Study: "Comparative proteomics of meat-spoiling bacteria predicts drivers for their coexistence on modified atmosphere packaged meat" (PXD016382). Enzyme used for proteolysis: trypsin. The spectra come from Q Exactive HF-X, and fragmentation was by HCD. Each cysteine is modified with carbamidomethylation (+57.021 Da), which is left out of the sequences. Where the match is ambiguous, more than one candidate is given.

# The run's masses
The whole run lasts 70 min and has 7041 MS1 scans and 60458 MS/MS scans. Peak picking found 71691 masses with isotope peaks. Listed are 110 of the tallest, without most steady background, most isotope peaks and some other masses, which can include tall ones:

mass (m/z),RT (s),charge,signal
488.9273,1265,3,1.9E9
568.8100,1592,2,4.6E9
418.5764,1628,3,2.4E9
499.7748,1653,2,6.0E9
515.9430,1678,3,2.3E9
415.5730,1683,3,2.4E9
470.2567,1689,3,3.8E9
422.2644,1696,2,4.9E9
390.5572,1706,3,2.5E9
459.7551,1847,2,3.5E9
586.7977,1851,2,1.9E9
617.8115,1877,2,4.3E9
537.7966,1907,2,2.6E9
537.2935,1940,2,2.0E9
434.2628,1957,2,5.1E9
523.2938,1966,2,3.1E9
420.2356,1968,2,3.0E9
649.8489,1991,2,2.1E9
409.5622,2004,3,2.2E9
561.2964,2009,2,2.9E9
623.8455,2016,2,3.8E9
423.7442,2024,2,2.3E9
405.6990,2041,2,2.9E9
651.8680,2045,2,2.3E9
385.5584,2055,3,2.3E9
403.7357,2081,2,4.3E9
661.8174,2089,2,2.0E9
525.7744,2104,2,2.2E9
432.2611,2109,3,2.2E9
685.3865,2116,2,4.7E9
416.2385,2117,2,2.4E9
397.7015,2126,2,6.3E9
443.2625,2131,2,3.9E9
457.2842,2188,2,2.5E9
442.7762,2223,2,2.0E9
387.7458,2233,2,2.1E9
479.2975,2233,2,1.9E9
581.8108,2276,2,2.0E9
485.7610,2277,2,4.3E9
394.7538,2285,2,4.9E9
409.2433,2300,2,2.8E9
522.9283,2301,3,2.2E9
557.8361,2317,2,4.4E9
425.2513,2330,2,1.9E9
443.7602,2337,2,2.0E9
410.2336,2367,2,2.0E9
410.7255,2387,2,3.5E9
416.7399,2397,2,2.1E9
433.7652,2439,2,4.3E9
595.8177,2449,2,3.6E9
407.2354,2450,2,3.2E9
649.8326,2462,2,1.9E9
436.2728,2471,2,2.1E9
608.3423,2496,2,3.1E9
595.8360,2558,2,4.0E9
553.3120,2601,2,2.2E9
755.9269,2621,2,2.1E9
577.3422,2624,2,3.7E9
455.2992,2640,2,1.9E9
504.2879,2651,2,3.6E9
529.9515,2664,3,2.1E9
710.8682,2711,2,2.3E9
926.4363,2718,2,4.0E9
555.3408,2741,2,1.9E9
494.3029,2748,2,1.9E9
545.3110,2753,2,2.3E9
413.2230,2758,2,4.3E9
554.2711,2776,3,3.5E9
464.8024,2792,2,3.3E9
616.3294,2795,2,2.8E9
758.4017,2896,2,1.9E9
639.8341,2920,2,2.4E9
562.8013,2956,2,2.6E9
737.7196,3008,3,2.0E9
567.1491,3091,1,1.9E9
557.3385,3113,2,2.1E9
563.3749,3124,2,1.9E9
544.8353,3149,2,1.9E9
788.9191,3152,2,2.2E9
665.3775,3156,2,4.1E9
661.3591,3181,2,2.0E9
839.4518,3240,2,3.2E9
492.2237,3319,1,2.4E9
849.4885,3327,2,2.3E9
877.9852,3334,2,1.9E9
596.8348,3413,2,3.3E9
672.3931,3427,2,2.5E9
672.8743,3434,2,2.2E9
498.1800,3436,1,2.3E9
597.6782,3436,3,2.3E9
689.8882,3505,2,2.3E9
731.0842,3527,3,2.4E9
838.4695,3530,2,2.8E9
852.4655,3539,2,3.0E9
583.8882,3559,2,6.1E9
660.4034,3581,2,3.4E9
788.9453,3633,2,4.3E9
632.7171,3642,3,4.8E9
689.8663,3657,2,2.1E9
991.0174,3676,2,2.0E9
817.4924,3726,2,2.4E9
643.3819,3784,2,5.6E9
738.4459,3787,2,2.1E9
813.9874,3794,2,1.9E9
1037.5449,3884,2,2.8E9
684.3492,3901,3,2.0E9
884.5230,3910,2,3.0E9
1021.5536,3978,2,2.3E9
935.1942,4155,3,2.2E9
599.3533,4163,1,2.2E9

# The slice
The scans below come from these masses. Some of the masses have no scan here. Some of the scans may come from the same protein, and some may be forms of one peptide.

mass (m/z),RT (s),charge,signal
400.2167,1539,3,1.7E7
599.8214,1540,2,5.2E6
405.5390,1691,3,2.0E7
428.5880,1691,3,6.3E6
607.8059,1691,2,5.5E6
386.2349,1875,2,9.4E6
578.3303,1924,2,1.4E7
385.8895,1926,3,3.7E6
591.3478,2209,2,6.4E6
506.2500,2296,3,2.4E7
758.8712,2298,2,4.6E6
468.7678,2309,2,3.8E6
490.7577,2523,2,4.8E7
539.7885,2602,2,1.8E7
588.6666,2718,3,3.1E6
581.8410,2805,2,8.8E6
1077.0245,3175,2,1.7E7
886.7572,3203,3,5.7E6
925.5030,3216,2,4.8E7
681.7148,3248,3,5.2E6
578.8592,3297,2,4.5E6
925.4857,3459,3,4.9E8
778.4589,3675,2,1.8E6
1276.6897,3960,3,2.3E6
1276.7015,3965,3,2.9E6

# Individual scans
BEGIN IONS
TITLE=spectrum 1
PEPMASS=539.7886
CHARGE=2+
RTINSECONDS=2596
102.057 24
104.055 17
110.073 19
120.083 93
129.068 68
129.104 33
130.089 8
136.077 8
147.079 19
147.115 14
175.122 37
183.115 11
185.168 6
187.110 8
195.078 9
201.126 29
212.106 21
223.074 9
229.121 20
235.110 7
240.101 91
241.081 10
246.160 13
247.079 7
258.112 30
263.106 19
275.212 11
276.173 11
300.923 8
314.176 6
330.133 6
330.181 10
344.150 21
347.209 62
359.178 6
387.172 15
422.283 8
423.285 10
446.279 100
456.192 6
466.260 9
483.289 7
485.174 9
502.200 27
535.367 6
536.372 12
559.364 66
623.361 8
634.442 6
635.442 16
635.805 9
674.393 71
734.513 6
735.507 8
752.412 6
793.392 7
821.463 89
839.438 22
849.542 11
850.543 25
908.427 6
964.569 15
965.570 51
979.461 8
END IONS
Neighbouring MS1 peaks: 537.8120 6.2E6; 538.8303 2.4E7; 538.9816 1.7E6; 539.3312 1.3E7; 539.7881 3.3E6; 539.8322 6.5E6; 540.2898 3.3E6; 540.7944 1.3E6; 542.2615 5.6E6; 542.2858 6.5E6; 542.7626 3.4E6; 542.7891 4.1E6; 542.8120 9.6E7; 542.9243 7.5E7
Interpreted peaks: {"175.12": "y1", "246.16": "y2", "347.21": "y3", "446.28": "y4", "559.36": "y5", "674.39": "y6", "821.46": "y7", "258.11": "b2", "330.18": "y3-NH3", "466.26": "y8-H2O(2+)", "240.10": "b2-H2O", "387.17": "b3-H2O", "502.20": "b4-H2O", "102.06": "a1", "183.12": "int(VT-H2O)", "201.13": "int(VT)", "235.11": "int(FD-CO)", "263.11": "int(FD)", "120.08": "imm(F)"}
Possible identities:
#1 EQFDIVTAR [very strong, 99%]
Probable second peptide in the scan: IDDVVLFKK/2 at m/z 538.83, with y1 147.12, b2 229.12, y2 275.21, b3 344.15, y3 422.28, y4 535.37, y5 634.44

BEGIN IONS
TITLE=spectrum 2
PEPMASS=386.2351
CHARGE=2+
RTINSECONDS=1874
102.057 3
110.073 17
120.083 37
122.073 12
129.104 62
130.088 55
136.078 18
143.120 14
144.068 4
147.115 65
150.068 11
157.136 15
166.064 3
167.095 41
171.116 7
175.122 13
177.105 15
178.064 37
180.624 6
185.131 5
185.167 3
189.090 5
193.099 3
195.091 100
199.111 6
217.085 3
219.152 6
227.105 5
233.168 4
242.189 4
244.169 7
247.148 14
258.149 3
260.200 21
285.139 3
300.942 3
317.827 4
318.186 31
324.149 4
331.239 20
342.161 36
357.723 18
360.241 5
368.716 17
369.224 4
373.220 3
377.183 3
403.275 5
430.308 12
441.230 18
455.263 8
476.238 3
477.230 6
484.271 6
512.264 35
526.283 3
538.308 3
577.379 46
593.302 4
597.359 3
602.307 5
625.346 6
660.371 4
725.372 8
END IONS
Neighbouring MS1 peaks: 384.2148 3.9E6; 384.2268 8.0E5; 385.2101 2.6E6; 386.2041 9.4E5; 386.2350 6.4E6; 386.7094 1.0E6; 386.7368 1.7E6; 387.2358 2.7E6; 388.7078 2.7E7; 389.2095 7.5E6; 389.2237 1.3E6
Interpreted peaks: {"147.12": "y1", "260.20": "y2", "331.24": "y3", "430.31": "y4", "577.38": "y5", "357.72": "y6(2+)", "195.09": "b2", "342.16": "b3", "441.23": "b4", "512.26": "b5", "129.10": "y1-H2O", "130.09": "y1-NH3", "242.19": "y2-H2O", "324.15": "b3-H2O", "167.10": "a2", "484.27": "a5", "143.12": "int(VA-CO)", "157.14": "int(AL-CO)", "171.12": "int(VA)", "185.13": "int(AL)", "219.15": "int(FV-CO)", "247.15": "int(FV)", "285.14": "int(HF)", "318.19": "int(FVA)", "110.07": "imm(H)", "120.08": "imm(F)"}
Possible identities:
#1 GHFVALK [very strong, 99%]

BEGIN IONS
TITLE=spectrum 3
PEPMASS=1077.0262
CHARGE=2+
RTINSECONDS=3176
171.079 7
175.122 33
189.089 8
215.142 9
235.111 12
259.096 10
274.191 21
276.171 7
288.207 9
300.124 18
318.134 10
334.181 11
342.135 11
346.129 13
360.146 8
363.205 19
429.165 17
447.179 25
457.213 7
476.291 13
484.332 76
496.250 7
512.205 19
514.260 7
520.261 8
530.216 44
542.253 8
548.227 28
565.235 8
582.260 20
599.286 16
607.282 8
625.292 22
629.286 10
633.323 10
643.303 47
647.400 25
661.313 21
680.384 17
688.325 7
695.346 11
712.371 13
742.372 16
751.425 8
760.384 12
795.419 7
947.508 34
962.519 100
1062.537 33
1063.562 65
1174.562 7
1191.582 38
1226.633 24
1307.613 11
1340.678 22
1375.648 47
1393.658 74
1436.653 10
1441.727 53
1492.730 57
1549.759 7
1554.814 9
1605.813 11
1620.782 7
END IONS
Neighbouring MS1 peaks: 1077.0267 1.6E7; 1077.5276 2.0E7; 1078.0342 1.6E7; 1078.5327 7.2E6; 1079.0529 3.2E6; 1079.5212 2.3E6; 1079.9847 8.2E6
Interpreted peaks: {"175.12": "y1", "274.19": "y2", "520.26": "y4", "1307.61": "y11", "1436.65": "y12", "1620.78": "y14", "235.11": "b2", "334.18": "b3"}
Possible identities:
#1 YAVAQALENNESETIMDVR [strong, 90%]
Probable second peptide in the scan: AAIDNNITNYTPNAGFLSTR/2 at m/z 1077.05, with y2 276.17, y3 363.21, y4 476.29, b6 599.29, y6 680.38, b7 712.37, y7 751.43, y9 962.52, b11 1191.58, y11 1226.63, y12 1340.68, y13 1441.73, y14 1554.81

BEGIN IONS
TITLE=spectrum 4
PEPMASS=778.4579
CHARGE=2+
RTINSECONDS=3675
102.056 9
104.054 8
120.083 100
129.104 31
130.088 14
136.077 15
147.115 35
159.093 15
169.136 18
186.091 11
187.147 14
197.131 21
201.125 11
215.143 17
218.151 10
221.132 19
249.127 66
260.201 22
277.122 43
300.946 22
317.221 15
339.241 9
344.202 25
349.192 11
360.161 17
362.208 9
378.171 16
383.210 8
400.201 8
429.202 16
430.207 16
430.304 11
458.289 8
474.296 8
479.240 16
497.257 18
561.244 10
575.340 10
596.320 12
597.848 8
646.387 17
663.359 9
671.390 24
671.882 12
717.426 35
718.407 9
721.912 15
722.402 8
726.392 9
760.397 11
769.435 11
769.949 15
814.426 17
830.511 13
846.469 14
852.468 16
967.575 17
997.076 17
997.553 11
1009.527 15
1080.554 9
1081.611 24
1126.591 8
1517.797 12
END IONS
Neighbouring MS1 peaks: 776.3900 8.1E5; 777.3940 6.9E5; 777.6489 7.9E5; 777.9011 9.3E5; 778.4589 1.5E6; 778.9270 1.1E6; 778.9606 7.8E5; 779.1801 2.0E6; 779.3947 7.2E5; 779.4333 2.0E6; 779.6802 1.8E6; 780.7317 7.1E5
Interpreted peaks: {"147.12": "y1", "260.20": "y2", "317.22": "y3", "430.30": "y4", "646.39": "y6", "717.43": "y7", "830.51": "y8", "967.58": "y9", "1081.61": "y10", "597.85": "y11(2+)", "671.39": "y12(2+)", "721.91": "y13(2+)", "215.14": "b2", "362.21": "b3", "726.39": "b6", "997.55": "b9", "1126.59": "b10", "129.10": "y1-H2O", "130.09": "y1-NH3", "197.13": "b2-H2O", "344.20": "b3-H2O", "187.15": "a2", "769.44": "precursor-H2O(2+)", "769.95": "precursor-NH3(2+)", "221.13": "int(TF-CO)", "249.13": "int(TF)", "102.06": "imm(E)", "120.08": "imm(F)"}
Possible identities:
#1 ITFLNHLASELGLK [very strong, 99%]
Probable second peptide in the scan: FETFPVWNVPLKHPLNIAYEAATVDLK/4 at m/z 778.93, with b2 277.12, b3 378.17, y4 474.30, y8 846.47, y9 1009.53

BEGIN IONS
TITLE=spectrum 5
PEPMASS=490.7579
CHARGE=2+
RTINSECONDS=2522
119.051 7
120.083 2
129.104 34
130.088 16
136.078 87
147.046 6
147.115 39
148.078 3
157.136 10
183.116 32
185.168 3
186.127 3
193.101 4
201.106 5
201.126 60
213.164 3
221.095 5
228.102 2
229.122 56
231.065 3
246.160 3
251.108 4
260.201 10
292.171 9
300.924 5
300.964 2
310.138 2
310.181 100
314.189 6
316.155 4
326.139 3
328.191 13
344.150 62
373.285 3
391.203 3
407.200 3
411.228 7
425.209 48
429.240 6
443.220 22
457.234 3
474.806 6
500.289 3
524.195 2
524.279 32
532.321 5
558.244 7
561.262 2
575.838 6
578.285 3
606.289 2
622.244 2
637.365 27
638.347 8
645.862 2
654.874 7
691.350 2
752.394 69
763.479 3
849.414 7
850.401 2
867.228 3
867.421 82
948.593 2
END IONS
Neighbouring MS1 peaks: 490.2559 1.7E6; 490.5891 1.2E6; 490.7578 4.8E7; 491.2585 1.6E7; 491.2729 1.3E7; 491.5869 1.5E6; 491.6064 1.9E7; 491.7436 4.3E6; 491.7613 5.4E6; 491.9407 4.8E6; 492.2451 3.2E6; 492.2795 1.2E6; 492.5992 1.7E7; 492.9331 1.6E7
Interpreted peaks: {"147.12": "y1", "310.18": "y2", "425.21": "y3", "524.28": "y4", "637.37": "y5", "752.39": "y6", "867.42": "y7", "229.12": "b2", "344.15": "b3", "457.23": "b4", "129.10": "y1-H2O", "130.09": "y1-NH3", "292.17": "y2-H2O", "407.20": "y3-H2O", "849.41": "y7-H2O", "850.40": "y7-NH3", "326.14": "b3-H2O", "201.13": "a2", "316.16": "a3", "429.24": "a4", "185.17": "int(LV-CO)", "213.16": "int(LV)", "231.07": "int(DD)", "328.19": "int(DLV)", "443.22": "int(DDLV)", "136.08": "imm(Y)"}
Possible identities:
#1 LDDLVDYK [very strong, 99%]

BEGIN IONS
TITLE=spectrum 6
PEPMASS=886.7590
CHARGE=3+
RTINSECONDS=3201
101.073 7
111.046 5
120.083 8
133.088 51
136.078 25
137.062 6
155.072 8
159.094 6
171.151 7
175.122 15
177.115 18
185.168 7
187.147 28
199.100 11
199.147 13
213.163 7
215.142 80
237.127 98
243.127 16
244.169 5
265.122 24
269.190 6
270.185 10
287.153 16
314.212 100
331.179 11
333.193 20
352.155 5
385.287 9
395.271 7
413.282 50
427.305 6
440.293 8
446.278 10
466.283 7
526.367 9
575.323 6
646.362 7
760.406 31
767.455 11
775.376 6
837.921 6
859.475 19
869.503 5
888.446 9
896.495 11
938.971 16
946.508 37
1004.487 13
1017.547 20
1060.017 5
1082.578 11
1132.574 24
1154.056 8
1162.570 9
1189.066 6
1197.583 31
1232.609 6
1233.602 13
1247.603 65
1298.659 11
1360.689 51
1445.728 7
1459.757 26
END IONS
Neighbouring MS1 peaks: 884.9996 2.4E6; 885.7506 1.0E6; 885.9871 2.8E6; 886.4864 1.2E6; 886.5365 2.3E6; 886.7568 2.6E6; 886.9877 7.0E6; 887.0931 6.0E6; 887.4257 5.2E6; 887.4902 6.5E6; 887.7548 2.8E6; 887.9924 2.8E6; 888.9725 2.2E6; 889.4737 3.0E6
Interpreted peaks: {"175.12": "y1", "466.28": "y3", "767.46": "y6", "896.50": "y7", "1082.58": "y8", "1298.66": "y10", "1445.73": "y11", "837.92": "y13(2+)", "888.45": "y14(2+)", "938.97": "y15(2+)", "1004.49": "y16(2+)", "1154.06": "y19(2+)", "265.12": "b2", "352.16": "b3", "1060.02": "y17-NH3(2+)", "1189.07": "y20-NH3(2+)", "237.13": "a2", "101.07": "imm(Q)", "120.08": "imm(F)", "136.08": "imm(Y)", "159.09": "imm(W)"}
Possible identities:
#1 TYSGNQMTTTQFTDWESTLYKR [very strong, 99%]
Probable second peptide in the scan: TLVVIDDASVNAEISAR/2 at m/z 886.98, with b2 215.14, b3 314.21, y3 333.19, b4 413.28, y4 446.28, b5 526.37, y5 575.32, y6 646.36, y7 760.41, y8 859.48, y9 946.51, y10 1017.55, y11 1132.57, y12 1247.60, y13 1360.69, y14 1459.76

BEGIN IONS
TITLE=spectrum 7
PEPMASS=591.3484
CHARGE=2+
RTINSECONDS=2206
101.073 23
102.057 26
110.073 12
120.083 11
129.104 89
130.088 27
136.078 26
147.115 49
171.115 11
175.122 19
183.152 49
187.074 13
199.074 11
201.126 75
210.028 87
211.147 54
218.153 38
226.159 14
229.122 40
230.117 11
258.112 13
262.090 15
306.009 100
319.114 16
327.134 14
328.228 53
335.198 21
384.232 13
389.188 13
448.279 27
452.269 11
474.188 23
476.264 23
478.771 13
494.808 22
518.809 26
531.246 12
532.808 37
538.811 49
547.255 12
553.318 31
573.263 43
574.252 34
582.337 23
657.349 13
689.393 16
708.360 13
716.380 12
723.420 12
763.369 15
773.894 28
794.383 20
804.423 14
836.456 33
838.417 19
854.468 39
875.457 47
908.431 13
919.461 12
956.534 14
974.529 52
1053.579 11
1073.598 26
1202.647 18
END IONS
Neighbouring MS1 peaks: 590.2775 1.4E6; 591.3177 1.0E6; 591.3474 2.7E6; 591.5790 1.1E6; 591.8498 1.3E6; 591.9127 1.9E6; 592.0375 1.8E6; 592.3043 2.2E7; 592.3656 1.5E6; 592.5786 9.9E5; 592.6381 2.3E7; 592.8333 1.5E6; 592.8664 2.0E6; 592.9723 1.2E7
Interpreted peaks: {"328.23": "y3", "956.53": "y9", "478.77": "y9(2+)", "1053.58": "y10", "226.16": "b2", "384.23": "b4", "723.42": "b7", "854.47": "b8", "476.26": "b9(2+)", "532.81": "b10(2+)", "836.46": "b8-H2O", "582.34": "precursor-H2O(2+)"}
Possible identities:
#1 KPGTPNKMPIV [very strong, 99%]
Probable second peptide in the scan: VEDTQEVVADKVDEAK/3 at m/z 592.30, with y1 147.12, y2 218.15, b2 229.12, b5 573.26, y6 689.39, y7 804.42, y8 875.46, y9 974.53, y10 1073.60, y11 1202.65

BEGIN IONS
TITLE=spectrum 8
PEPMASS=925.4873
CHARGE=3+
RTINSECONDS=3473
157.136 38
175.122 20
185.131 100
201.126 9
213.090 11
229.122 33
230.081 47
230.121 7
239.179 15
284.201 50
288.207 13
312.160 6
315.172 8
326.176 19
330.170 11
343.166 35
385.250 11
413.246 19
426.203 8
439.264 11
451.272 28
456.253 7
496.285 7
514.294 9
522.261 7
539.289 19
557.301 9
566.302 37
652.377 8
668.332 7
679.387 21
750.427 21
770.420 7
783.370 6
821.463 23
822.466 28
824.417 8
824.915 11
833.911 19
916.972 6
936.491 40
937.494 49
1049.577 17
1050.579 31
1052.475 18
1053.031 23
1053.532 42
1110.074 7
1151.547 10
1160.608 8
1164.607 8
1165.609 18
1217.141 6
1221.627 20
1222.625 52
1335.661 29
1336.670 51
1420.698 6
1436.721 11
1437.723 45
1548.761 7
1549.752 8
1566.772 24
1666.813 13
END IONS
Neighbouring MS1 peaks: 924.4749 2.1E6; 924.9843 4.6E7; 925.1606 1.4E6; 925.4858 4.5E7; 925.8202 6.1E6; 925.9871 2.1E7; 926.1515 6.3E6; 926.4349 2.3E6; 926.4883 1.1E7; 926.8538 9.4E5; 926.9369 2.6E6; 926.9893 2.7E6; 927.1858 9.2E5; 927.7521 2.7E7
Interpreted peaks: {"1335.66": "y13", "668.33": "y13(2+)", "1666.81": "y16", "833.91": "y16(2+)", "1053.03": "y20(2+)", "230.08": "b2", "343.17": "b3", "456.25": "b4", "557.30": "b5", "566.30": "y5-NH3", "539.29": "b5-H2O", "652.38": "b6-H2O", "315.17": "a3", "1053.53": "y20(2+) 13C"}
Possible identities:
#1 DNILTLPDILPAYPGHGDSTTIGHEK [weak, 60%]
#2 another sequence or form [weak, 40%]
Probable second peptide in the scan: ALVETNGDIDAAIDYLR/2 at m/z 924.99, with y1 175.12, b2 185.13, b3 284.20, y2 288.21, b4 413.25, y3 451.27, b5 514.29, y5 679.39, y6 750.43, y7 821.46, y8 936.49, y9 1049.58, y10 1164.61, y11 1221.63, y13 1436.72

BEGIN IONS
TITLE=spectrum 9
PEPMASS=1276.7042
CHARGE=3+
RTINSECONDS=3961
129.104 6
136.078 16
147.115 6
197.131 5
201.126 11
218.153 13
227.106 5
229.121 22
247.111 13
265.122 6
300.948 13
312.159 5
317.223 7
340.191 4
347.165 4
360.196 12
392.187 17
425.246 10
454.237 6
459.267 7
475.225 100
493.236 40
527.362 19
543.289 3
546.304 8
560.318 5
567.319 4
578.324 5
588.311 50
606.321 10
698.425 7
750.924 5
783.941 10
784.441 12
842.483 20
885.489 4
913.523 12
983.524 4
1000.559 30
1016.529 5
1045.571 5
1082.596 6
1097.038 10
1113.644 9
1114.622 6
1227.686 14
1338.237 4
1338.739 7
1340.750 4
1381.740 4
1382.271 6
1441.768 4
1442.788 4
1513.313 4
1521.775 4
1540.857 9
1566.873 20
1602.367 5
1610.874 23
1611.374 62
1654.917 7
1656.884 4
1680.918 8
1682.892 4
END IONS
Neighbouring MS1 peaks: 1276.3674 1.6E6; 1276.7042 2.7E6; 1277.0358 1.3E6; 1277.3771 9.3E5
Interpreted peaks: {"147.12": "y1", "218.15": "y2", "317.22": "y3", "527.36": "y5", "698.43": "y7", "842.48": "y9", "913.52": "y10", "1000.56": "y11", "1113.64": "y12", "1227.69": "y13", "1566.87": "y16", "783.94": "y16(2+)", "1680.92": "y17", "1338.24": "y25(2+)", "1610.87": "y30(2+)", "229.12": "b2", "392.19": "b3", "493.24": "b4", "606.32": "b5", "129.10": "y1-H2O", "983.52": "y11-NH3", "1602.37": "y30-NH3(2+)", "475.23": "b4-H2O", "588.31": "b5-H2O", "784.44": "b7-H2O", "201.13": "a2", "578.32": "a5", "197.13": "int(PV)", "227.11": "int(PE)", "247.11": "int(YT-H2O)", "265.12": "int(YT)", "340.19": "int(PIE)", "360.20": "int(PVY)", "454.24": "int(NPEL)", "459.27": "int(PVYV)", "546.30": "int(PVYVS)", "567.32": "int(PELNL)", "136.08": "imm(Y)", "1338.74": "y25(2+) 13C", "1611.37": "y30(2+) 13C"}
Possible identities:
#1 DLYTIPVYVSPIEKEWLVNPELNLSAGSGNPIVAK via the M+2 peak [weak, 55%]
#2 DLYTIPVYVSPIEKEWLVN[Deamidated]PELNLSAGSGNPIVAK via the M+1 peak [weak, 45%]

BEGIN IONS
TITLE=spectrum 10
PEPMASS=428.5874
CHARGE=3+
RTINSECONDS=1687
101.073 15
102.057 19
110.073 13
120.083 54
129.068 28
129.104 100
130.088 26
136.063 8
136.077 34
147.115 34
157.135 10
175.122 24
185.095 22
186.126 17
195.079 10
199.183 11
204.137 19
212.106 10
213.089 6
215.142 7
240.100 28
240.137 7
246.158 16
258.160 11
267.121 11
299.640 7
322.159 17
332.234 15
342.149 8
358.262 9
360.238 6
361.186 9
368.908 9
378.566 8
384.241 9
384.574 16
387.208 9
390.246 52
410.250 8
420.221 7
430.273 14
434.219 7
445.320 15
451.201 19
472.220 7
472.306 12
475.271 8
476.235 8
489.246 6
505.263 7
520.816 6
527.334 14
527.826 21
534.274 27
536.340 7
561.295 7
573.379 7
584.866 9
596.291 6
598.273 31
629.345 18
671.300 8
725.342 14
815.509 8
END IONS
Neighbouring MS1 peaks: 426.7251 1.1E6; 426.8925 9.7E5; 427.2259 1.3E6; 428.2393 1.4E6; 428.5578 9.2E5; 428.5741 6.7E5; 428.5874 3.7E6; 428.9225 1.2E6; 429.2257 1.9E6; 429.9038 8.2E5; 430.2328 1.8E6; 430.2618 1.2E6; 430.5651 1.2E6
Interpreted peaks: {"147.12": "y1", "332.23": "y3", "445.32": "y4", "573.38": "y5", "815.51": "y7", "472.31": "y8(2+)", "536.34": "y9(2+)", "584.87": "y10(2+)", "390.25": "y10(3+)", "213.09": "b2", "420.22": "b7(2+)", "129.10": "y1-H2O", "130.09": "y1-NH3", "527.33": "y9-H2O(2+)", "527.83": "y9-NH3(2+)", "195.08": "b2-H2O", "185.10": "a2", "101.07": "imm(Q)", "102.06": "imm(E)"}
Possible identities:
#1 DPQKLEQLGKK [very strong, 98%]

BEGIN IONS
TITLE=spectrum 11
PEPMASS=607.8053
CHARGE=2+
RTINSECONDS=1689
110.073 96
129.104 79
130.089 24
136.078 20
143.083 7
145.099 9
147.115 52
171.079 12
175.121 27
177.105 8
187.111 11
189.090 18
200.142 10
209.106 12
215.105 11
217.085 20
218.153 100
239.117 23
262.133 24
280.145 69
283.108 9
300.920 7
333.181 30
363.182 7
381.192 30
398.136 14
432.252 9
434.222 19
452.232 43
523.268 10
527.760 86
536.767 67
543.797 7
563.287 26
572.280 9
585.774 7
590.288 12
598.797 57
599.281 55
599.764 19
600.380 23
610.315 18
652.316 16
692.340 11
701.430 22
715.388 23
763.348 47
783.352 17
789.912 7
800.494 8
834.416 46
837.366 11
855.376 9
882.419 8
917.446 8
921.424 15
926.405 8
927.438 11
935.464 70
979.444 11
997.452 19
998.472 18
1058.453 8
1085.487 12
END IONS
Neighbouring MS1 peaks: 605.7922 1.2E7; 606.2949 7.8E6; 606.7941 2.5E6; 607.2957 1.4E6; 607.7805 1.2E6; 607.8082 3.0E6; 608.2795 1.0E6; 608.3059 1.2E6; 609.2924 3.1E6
Interpreted peaks: {"147.12": "y1", "218.15": "y2", "333.18": "y3", "432.25": "y4", "563.29": "y5", "692.34": "y6", "834.42": "y8", "935.46": "y9", "536.77": "y10(2+)", "572.28": "y11(2+)", "143.08": "b2", "280.15": "b3", "381.19": "b4", "452.23": "b5", "523.27": "b6", "262.13": "b6(2+)", "652.32": "b7", "783.35": "b8", "882.42": "b9", "997.45": "b10", "129.10": "y1-H2O", "130.09": "y1-NH3", "200.14": "y2-H2O", "917.45": "y9-H2O", "527.76": "y10-H2O(2+)", "363.18": "b4-H2O", "434.22": "b5-H2O", "979.44": "b10-H2O", "598.80": "precursor-H2O(2+)", "599.28": "precursor-NH3(2+)", "187.11": "int(VD-CO)", "209.11": "int(AH)", "215.11": "int(VD)", "239.12": "int(HT)", "110.07": "imm(H)"}
Possible identities:
#1 AAHTAAEMVDAK [very strong, 99%]

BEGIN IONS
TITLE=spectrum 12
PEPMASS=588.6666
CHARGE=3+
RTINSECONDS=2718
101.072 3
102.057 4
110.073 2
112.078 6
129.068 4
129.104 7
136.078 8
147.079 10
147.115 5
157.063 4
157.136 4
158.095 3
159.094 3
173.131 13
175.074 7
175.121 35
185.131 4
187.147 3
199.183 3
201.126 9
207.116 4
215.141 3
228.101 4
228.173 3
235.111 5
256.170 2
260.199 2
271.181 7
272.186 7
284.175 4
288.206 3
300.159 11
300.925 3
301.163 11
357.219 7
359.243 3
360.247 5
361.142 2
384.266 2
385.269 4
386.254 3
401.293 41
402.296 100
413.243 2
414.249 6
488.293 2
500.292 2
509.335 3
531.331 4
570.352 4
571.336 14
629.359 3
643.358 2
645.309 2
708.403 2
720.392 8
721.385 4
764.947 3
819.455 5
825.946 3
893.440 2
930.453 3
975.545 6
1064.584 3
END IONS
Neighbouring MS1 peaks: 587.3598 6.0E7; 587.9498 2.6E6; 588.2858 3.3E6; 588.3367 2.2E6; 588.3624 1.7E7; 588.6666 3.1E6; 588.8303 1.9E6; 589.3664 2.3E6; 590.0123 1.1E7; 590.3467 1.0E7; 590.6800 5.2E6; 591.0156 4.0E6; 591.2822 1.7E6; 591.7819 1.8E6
Interpreted peaks: {"147.12": "y1", "260.20": "y2", "187.15": "y3(2+)", "1064.58": "y9", "825.95": "y14(2+)", "201.13": "b2", "129.10": "y1-H2O", "173.13": "a2", "101.07": "imm(Q)", "102.06": "imm(E)", "136.08": "imm(Y)"}
Possible identities:
#1 LSEEKLNQATNYLIK [moderate, 70%]
#2 another sequence or form [very weak, 30%]

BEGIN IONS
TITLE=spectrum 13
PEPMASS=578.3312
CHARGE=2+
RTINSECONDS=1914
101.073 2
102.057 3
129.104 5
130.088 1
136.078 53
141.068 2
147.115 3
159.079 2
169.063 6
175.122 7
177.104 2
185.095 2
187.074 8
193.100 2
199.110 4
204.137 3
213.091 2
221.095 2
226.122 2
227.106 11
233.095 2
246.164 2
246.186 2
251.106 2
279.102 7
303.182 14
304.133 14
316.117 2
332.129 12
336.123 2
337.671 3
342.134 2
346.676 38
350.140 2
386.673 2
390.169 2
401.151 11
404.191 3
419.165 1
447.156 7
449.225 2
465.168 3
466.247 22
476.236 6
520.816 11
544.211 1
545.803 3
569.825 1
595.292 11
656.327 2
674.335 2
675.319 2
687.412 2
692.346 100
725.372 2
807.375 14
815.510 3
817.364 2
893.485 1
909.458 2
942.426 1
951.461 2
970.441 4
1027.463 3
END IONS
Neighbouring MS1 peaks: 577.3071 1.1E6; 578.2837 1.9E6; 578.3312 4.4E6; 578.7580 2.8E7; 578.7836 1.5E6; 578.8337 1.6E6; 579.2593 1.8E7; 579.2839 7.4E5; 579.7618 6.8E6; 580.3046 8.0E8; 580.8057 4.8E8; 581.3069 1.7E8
Relative to scan 10, the neutral mass is about 128.09 Da lighter. Recurring here: scan 10's b2 and y1. Shifted by that mass, divided by the ion's charge: that scan's y3 to 204.14 (y2 here), y7 to 687.41 (y6 here), y10(2+) to 520.82 (y9(2+) here).
Interpreted peaks: {"147.12": "y1", "204.14": "y2", "687.41": "y6", "815.51": "y7", "520.82": "y9(2+)", "213.09": "b2", "129.10": "y1-H2O", "130.09": "y1-NH3", "185.10": "a2", "101.07": "imm(Q)", "102.06": "imm(E)"}
Possible identities:
#1 DPQKLEQLGK [strong, 90%]

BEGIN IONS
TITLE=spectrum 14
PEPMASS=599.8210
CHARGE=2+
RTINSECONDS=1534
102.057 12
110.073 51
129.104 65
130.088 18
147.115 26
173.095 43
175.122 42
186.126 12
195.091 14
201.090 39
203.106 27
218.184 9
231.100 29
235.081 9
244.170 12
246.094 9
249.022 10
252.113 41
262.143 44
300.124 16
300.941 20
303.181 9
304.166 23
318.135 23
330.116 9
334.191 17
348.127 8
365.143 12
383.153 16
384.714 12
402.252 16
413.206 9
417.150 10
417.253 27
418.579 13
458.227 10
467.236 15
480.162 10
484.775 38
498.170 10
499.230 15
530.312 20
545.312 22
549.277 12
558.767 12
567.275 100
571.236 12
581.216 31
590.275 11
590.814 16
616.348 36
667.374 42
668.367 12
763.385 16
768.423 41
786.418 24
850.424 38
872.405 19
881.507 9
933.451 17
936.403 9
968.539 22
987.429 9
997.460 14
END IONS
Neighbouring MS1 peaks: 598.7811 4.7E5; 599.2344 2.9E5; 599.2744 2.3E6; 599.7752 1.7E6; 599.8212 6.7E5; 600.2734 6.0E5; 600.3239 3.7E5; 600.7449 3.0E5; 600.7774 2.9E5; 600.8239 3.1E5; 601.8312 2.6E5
Interpreted peaks: {"175.12": "y1", "303.18": "y2", "402.25": "y3", "530.31": "y4", "667.37": "y5", "334.19": "y5(2+)", "768.42": "y6", "384.71": "y6(2+)", "881.51": "y7", "968.54": "y8", "484.78": "y8(2+)", "231.10": "b2", "318.14": "b3", "300.12": "b3-H2O", "413.21": "b4-H2O", "203.11": "a2", "590.81": "precursor-H2O(2+)", "102.06": "imm(E)", "110.07": "imm(H)"}
Possible identities:
#1 TESLTHQVQR [very strong, 99%]
Probable second peptide in the scan: AEM[Oxidation]SM[Oxidation]AQLER/2 at m/z 599.27, with b2 201.09, y2 304.17, b3 348.13, y3 417.25, y4 545.31, y5 616.35, y6 763.39, y7 850.42, y8 997.46

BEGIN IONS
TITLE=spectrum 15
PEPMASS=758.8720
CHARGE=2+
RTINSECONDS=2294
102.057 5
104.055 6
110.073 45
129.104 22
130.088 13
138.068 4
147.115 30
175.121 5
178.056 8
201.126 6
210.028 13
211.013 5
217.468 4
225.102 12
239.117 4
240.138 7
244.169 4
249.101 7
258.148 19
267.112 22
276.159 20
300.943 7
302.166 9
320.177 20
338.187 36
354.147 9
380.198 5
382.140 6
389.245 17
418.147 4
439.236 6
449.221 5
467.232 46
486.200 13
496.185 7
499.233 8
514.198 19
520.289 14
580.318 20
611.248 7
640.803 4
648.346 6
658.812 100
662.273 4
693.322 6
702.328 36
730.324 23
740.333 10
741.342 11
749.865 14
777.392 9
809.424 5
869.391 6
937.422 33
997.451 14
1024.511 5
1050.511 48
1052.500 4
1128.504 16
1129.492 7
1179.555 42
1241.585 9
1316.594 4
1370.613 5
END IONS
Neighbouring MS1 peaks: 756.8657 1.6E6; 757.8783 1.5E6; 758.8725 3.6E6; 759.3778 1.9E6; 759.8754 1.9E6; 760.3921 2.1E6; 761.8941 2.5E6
Interpreted peaks: {"147.12": "y1", "276.16": "y2", "389.25": "y3", "520.29": "y4", "648.35": "y5", "777.39": "y6", "937.42": "y7", "1050.51": "y8", "1179.56": "y9", "658.81": "y10(2+)", "702.33": "y11(2+)", "201.13": "b2", "338.19": "b3", "467.23": "b4", "580.32": "b5", "869.39": "b7", "997.45": "b8", "499.23": "b8(2+)", "1128.50": "b9", "1241.59": "b10", "1370.61": "b11", "129.10": "y1-H2O", "130.09": "y1-NH3", "258.15": "y2-H2O", "380.20": "y6-H2O(2+)", "693.32": "y11-H2O(2+)", "320.18": "b3-H2O", "449.22": "b4-H2O", "439.24": "a4", "749.87": "precursor-H2O(2+)", "225.10": "int(SH)", "239.12": "int(HE-CO)", "249.10": "int(HE-H2O)", "267.11": "int(HE)", "354.15": "int(SHE)", "418.15": "int(CEQ)", "102.06": "imm(E)", "104.06": "imm(M)", "110.07": "imm(H)"}
Possible identities:
#1 LSHEICEQMLEK [very strong, 99%]

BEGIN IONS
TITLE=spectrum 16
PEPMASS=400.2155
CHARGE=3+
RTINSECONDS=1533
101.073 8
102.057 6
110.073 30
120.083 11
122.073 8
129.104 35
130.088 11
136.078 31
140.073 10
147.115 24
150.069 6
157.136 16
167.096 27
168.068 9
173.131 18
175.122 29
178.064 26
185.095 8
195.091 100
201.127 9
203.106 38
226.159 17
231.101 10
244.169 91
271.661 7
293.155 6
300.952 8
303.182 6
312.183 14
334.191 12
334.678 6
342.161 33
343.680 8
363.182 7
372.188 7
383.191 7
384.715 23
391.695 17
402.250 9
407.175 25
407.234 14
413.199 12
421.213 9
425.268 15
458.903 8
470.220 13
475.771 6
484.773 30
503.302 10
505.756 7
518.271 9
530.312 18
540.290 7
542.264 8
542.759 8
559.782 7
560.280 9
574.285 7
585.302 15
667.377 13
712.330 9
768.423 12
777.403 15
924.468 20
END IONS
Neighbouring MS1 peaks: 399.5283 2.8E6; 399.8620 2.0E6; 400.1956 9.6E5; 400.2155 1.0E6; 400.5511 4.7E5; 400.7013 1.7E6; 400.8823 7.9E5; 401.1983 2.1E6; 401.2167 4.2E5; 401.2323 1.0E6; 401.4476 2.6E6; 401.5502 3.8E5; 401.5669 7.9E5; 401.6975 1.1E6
The same neutral mass as scan 14, at another charge and at about the same time. Recurring here: that scan's y2, y3, y4, y5, y5(2+), y6, y6(2+) and y8(2+).
Interpreted peaks: {"175.12": "y1", "303.18": "y2", "402.25": "y3", "530.31": "y4", "667.38": "y5", "334.19": "y5(2+)", "768.42": "y6", "384.72": "y6(2+)", "484.77": "y8(2+)", "231.10": "b2", "475.77": "y8-H2O(2+)", "540.29": "y9-H2O(2+)", "203.11": "a2", "101.07": "imm(Q)", "102.06": "imm(E)", "110.07": "imm(H)"}
Possible identities:
#1 TESLTHQVQR [very strong, 99%]

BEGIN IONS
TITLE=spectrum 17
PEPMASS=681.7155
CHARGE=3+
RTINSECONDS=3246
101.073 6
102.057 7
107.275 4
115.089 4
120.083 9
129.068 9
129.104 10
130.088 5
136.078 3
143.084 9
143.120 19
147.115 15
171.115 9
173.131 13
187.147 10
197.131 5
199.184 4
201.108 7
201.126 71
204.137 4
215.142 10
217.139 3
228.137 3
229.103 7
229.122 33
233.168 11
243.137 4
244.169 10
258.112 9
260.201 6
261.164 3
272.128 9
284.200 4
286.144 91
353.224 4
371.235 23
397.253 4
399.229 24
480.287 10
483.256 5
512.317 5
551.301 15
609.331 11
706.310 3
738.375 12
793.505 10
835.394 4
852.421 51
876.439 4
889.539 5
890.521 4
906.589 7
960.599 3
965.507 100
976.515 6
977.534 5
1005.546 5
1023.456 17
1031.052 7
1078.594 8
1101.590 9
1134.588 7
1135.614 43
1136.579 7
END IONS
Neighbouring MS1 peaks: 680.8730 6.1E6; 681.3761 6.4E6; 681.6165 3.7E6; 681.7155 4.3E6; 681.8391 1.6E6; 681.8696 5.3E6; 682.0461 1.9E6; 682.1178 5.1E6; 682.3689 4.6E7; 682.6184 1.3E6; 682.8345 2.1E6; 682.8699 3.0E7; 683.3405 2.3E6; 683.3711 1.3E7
Interpreted peaks: {"147.12": "y1", "1023.46": "y9", "793.51": "b8", "397.25": "b8(2+)", "906.59": "b9", "129.10": "y1-H2O", "130.09": "y1-NH3", "371.24": "y3-H2O", "977.53": "y18-NH3(2+)", "353.22": "b7-NH3(2+)", "102.06": "imm(E)"}
Possible identities:
#1 ANKVPVLALIGCENSSLEK via the M+1 peak [very weak, 35%]
#2 another sequence or form [moderate, 65%]

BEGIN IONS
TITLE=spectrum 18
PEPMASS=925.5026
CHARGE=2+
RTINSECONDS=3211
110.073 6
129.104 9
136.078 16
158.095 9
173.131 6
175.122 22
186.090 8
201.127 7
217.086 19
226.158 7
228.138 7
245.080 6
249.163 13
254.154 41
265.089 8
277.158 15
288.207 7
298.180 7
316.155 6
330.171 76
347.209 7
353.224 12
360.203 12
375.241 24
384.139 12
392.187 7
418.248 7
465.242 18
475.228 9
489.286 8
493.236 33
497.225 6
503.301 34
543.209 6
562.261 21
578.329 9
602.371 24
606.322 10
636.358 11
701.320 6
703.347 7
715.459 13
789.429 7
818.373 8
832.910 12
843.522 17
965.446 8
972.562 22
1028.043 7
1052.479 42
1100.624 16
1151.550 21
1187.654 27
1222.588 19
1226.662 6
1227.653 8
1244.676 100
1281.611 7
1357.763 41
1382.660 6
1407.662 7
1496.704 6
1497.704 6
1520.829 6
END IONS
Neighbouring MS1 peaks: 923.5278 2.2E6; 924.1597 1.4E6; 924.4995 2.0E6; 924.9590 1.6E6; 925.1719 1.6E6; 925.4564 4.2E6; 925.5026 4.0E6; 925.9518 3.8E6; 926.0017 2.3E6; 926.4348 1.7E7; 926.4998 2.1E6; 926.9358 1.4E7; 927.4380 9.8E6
Interpreted peaks: {"175.12": "y1", "288.21": "y2", "375.24": "y3", "503.30": "y4", "602.37": "y5", "715.46": "y6", "843.52": "y7", "972.56": "y8", "1100.62": "y9", "1187.65": "y10", "1244.68": "y11", "1357.76": "y12", "1520.83": "y13", "217.09": "b2", "330.17": "b3", "493.24": "b4", "606.32": "b5", "158.10": "y1-NH3", "1226.66": "y11-H2O", "1227.65": "y11-NH3", "475.23": "b4-H2O", "465.24": "a4", "578.33": "a5", "228.14": "int(VQ)", "249.16": "int(LY-CO)", "277.16": "int(LY)", "392.19": "int(DLY)", "136.08": "imm(Y)"}
Possible identities:
#1 TDLYLGSQEQLVQSIR [very strong, 99%]
Probable second peptide in the scan: SLDEGQAVSFDVEDGQR/2 at m/z 926.43, with b2 201.13, b3 316.16, y3 360.20, b7 701.32, y6 703.35, y7 818.37, y8 965.45, y9 1052.48, y10 1151.55, y11 1222.59, y13 1407.66

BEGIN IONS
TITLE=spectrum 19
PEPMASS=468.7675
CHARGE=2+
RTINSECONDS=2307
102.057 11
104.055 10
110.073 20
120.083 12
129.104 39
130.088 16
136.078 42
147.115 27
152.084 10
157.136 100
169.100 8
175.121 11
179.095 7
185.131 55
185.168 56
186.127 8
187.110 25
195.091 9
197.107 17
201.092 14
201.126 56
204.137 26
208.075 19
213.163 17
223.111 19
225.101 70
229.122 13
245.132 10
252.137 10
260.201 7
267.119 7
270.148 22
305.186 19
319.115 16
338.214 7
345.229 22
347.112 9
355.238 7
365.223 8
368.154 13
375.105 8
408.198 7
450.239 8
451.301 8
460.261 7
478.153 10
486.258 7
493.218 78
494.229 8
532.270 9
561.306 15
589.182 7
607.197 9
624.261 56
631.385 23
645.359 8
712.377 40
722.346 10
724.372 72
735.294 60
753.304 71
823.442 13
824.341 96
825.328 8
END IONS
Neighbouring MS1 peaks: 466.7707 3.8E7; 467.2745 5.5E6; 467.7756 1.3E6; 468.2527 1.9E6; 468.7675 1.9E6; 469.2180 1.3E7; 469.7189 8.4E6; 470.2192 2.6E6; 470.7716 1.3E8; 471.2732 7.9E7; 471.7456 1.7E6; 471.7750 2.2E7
Interpreted peaks: {"175.12": "y1", "345.23": "y3", "460.26": "y4", "561.31": "y5", "724.37": "y6", "823.44": "y7", "213.16": "b2", "185.17": "a2", "136.08": "imm(Y)"}
Possible identities:
#1 IVYTDIGR [very strong, 99%]

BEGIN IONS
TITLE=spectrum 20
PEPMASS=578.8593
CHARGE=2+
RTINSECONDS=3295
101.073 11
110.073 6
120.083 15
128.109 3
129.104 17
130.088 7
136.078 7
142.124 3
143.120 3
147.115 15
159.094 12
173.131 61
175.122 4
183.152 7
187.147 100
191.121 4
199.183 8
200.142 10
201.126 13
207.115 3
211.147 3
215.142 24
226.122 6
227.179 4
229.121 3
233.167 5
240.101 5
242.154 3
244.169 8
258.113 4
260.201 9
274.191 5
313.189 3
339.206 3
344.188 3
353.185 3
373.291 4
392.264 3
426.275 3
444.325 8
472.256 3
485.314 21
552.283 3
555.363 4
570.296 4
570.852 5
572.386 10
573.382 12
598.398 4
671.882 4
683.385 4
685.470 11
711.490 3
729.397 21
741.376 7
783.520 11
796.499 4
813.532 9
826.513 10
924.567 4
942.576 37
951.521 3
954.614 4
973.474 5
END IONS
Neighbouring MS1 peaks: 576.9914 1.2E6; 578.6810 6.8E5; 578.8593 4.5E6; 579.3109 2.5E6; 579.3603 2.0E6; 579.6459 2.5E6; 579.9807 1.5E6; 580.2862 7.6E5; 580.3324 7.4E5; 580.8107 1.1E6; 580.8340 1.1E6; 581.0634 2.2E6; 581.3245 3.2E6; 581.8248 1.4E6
Interpreted peaks: {"147.12": "y1", "260.20": "y2", "444.33": "y4", "572.39": "y5", "685.47": "y6", "813.53": "y7", "942.58": "y8", "215.14": "b2", "344.19": "b3", "129.10": "y1-H2O", "130.09": "y1-NH3", "555.36": "y5-NH3", "796.50": "y7-NH3", "924.57": "y8-H2O", "187.15": "a2", "313.19": "int(IQA)", "426.28": "int(IQAL)", "101.07": "imm(Q)"}
Possible identities:
#1 TIEQIQALLK [very strong, 99%]

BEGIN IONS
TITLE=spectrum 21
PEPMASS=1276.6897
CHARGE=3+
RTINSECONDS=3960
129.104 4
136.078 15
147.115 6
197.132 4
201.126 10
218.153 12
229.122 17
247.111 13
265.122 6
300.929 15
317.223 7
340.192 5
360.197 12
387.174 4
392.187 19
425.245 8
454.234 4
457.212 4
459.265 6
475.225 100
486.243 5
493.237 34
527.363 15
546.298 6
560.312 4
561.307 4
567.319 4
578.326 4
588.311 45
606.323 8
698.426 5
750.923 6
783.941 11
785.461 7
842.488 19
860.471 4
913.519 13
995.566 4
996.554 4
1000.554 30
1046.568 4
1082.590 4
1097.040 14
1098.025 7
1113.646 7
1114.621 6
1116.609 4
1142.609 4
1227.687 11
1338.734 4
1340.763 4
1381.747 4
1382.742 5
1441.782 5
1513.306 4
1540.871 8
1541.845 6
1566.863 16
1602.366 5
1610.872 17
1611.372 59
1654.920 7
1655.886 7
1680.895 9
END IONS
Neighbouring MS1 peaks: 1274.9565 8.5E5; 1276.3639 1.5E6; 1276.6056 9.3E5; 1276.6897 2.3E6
Interpreted peaks: {"147.12": "y1", "218.15": "y2", "317.22": "y3", "527.36": "y5", "698.43": "y7", "785.46": "y8", "842.49": "y9", "913.52": "y10", "1000.55": "y11", "1113.65": "y12", "1227.69": "y13", "1340.76": "y14", "1566.86": "y16", "783.94": "y16(2+)", "1338.73": "y25(2+)", "1513.31": "y28(2+)", "1611.37": "y30(2+)", "229.12": "b2", "392.19": "b3", "493.24": "b4", "606.32": "b5", "129.10": "y1-H2O", "1602.37": "y30-H2O(2+)", "475.23": "b4-H2O", "588.31": "b5-H2O", "1046.57": "b9-H2O", "201.13": "a2", "578.33": "a5", "197.13": "int(PV)", "247.11": "int(YT-H2O)", "265.12": "int(YT)", "340.19": "int(PIE)", "360.20": "int(PVY)", "425.25": "int(LVN[Deamidated]P)", "454.23": "int(PELN)", "459.27": "int(PVYV)", "546.30": "int(PVYVS)", "567.32": "int(PELNL)", "136.08": "imm(Y)"}
Possible identities:
#1 DLYTIPVYVSPIEKEWLVN[Deamidated]PELNLSAGSGNPIVAK via the M+1 peak [strong, 85%]
#2 another sequence or form [very weak, 15%]

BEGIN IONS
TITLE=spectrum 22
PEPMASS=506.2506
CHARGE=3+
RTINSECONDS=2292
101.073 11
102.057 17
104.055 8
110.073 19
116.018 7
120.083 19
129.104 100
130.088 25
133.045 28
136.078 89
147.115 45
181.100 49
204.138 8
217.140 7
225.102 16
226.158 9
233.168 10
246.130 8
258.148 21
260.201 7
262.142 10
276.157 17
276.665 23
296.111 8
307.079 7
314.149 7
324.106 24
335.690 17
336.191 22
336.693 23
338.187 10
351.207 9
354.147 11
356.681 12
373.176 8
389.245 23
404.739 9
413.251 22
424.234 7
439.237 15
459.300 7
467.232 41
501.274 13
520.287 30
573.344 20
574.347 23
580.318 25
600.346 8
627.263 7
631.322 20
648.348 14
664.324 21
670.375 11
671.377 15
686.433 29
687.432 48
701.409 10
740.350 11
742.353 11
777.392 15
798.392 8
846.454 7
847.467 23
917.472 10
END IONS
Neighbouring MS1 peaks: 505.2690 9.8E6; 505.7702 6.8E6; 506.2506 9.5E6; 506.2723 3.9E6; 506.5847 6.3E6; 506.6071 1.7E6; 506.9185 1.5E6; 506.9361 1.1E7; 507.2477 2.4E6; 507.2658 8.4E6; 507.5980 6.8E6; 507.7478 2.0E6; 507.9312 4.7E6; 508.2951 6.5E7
The same neutral mass as scan 15, at another charge and at about the same time. Recurring here: scan 15's b4, b5, y1, y2, y3, y4, y5 and y6.
Interpreted peaks: {"147.12": "y1", "276.16": "y2", "389.25": "y3", "520.29": "y4", "648.35": "y5", "777.39": "y6", "338.19": "b3", "467.23": "b4", "580.32": "b5", "740.35": "b6", "129.10": "y1-H2O", "130.09": "y1-NH3", "258.15": "y2-H2O", "631.32": "y5-NH3", "439.24": "a4", "354.15": "int(SHE)", "101.07": "imm(Q)", "102.06": "imm(E)", "104.06": "imm(M)", "110.07": "imm(H)", "133.05": "imm(C(cam))"}
Possible identities:
#1 LSHEICEQMLEK [very strong, 99%]

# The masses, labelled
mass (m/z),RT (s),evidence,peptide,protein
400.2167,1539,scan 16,TESLTHQVQR,MurR/RpiR family transcriptional regulator (A0A1D2LS21)
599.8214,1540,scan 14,TESLTHQVQR,MurR/RpiR family transcriptional regulator (A0A1D2LS21)
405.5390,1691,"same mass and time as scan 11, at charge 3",AAHTAAEMVDAK,rsmG
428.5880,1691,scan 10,DPQKLEQLGKK,Gfo/Idh/MocA family oxidoreductase (A0A1D2KSX1)
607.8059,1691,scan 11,AAHTAAEMVDAK,rsmG
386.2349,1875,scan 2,GHFVALK,rsmG
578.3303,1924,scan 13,DPQKLEQLGK,Gfo/Idh/MocA family oxidoreductase (A0A1D2KSX1)
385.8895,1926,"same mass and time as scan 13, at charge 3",DPQKLEQLGK,Gfo/Idh/MocA family oxidoreductase (A0A1D2KSX1)
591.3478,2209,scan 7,KPGTPNKMPIV,rsmG
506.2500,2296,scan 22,LSHEICEQMLEK,Gfo/Idh/MocA family oxidoreductase (A0A1D2KSX1)
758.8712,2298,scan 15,LSHEICEQMLEK,Gfo/Idh/MocA family oxidoreductase (A0A1D2KSX1)
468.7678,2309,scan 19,IVYTDIGR,hisA
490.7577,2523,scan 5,LDDLVDYK,Gfo/Idh/MocA family oxidoreductase (A0A1D2KSX1)
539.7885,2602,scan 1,EQFDIVTAR,rsmG
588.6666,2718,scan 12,LSEEKLNQATNYLIK (uncertain),"MurR/RpiR family transcriptional regulator (A0A1D2LS21), if the peptide is right"
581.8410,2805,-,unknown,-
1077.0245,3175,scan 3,YAVAQALENNESETIMDVR,MurR/RpiR family transcriptional regulator (A0A1D2LS21)
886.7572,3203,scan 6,TYSGNQMTTTQFTDWESTLYKR,Gfo/Idh/MocA family oxidoreductase (A0A1D2KSX1)
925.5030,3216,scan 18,TDLYLGSQEQLVQSIR,yqgX
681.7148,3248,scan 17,ANKVPVLALIGCENSSLEK via the M+1 peak (only a guess),"MurR/RpiR family transcriptional regulator (A0A1D2LS21), if the peptide is right"
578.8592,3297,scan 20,TIEQIQALLK,hisA
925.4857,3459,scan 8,DNILTLPDILPAYPGHGDSTTIGHEK (uncertain),"yqgX, if the peptide is right"
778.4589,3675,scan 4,ITFLNHLASELGLK,rsmG
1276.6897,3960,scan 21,DLYTIPVYVSPIEKEWLVN[Deamidated]PELNLSAGSGNPIVAK via the M+1 peak,yqgX
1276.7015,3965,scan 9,DLYTIPVYVSPIEKEWLVNPELNLSAGSGNPIVAK via the M+2 peak (uncertain),yqgX

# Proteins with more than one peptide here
- Scans 1, 2, 4, 7 and 11: 5 peptides of Ribosomal RNA small subunit methyltransferase G (rsmG, A0A1D2KFJ5). These scans cover residues 106-119, 139-147, 167-185 and 228-238 of its 238 residues.
- Scans 3, 14 and 16: 2 peptides of MurR/RpiR family transcriptional regulator (CNY62_00735, A0A1D2LS21). These scans cover residues 69-97 of its 259 residues. Scans 12 and 17 may belong here too.
- Scans 5, 6, 10, 13, 15 and 22: 5 peptides of Gfo/Idh/MocA family oxidoreductase (CNY62_00460, A0A1D2KSX1). These scans cover residues 36-46, 232-261 and 288-299 of its 303 residues.
- Scans 9, 18 and 21: 2 peptides of MBL fold metallo-hydrolase (yqgX, A0A1D2KCQ7). These scans cover residues 69-103 and 157-172 of its 205 residues. Scan 8 may belong here too.
- Scans 19 and 20: 2 peptides of 1-(5-phosphoribosyl)-5-[(5-phosphoribosylamino)methylideneamino] imidazole-4-carboxamide isomerase (hisA, A0A1D2LYG2). These scans cover residues 85-94 and 164-171 of its 241 residues.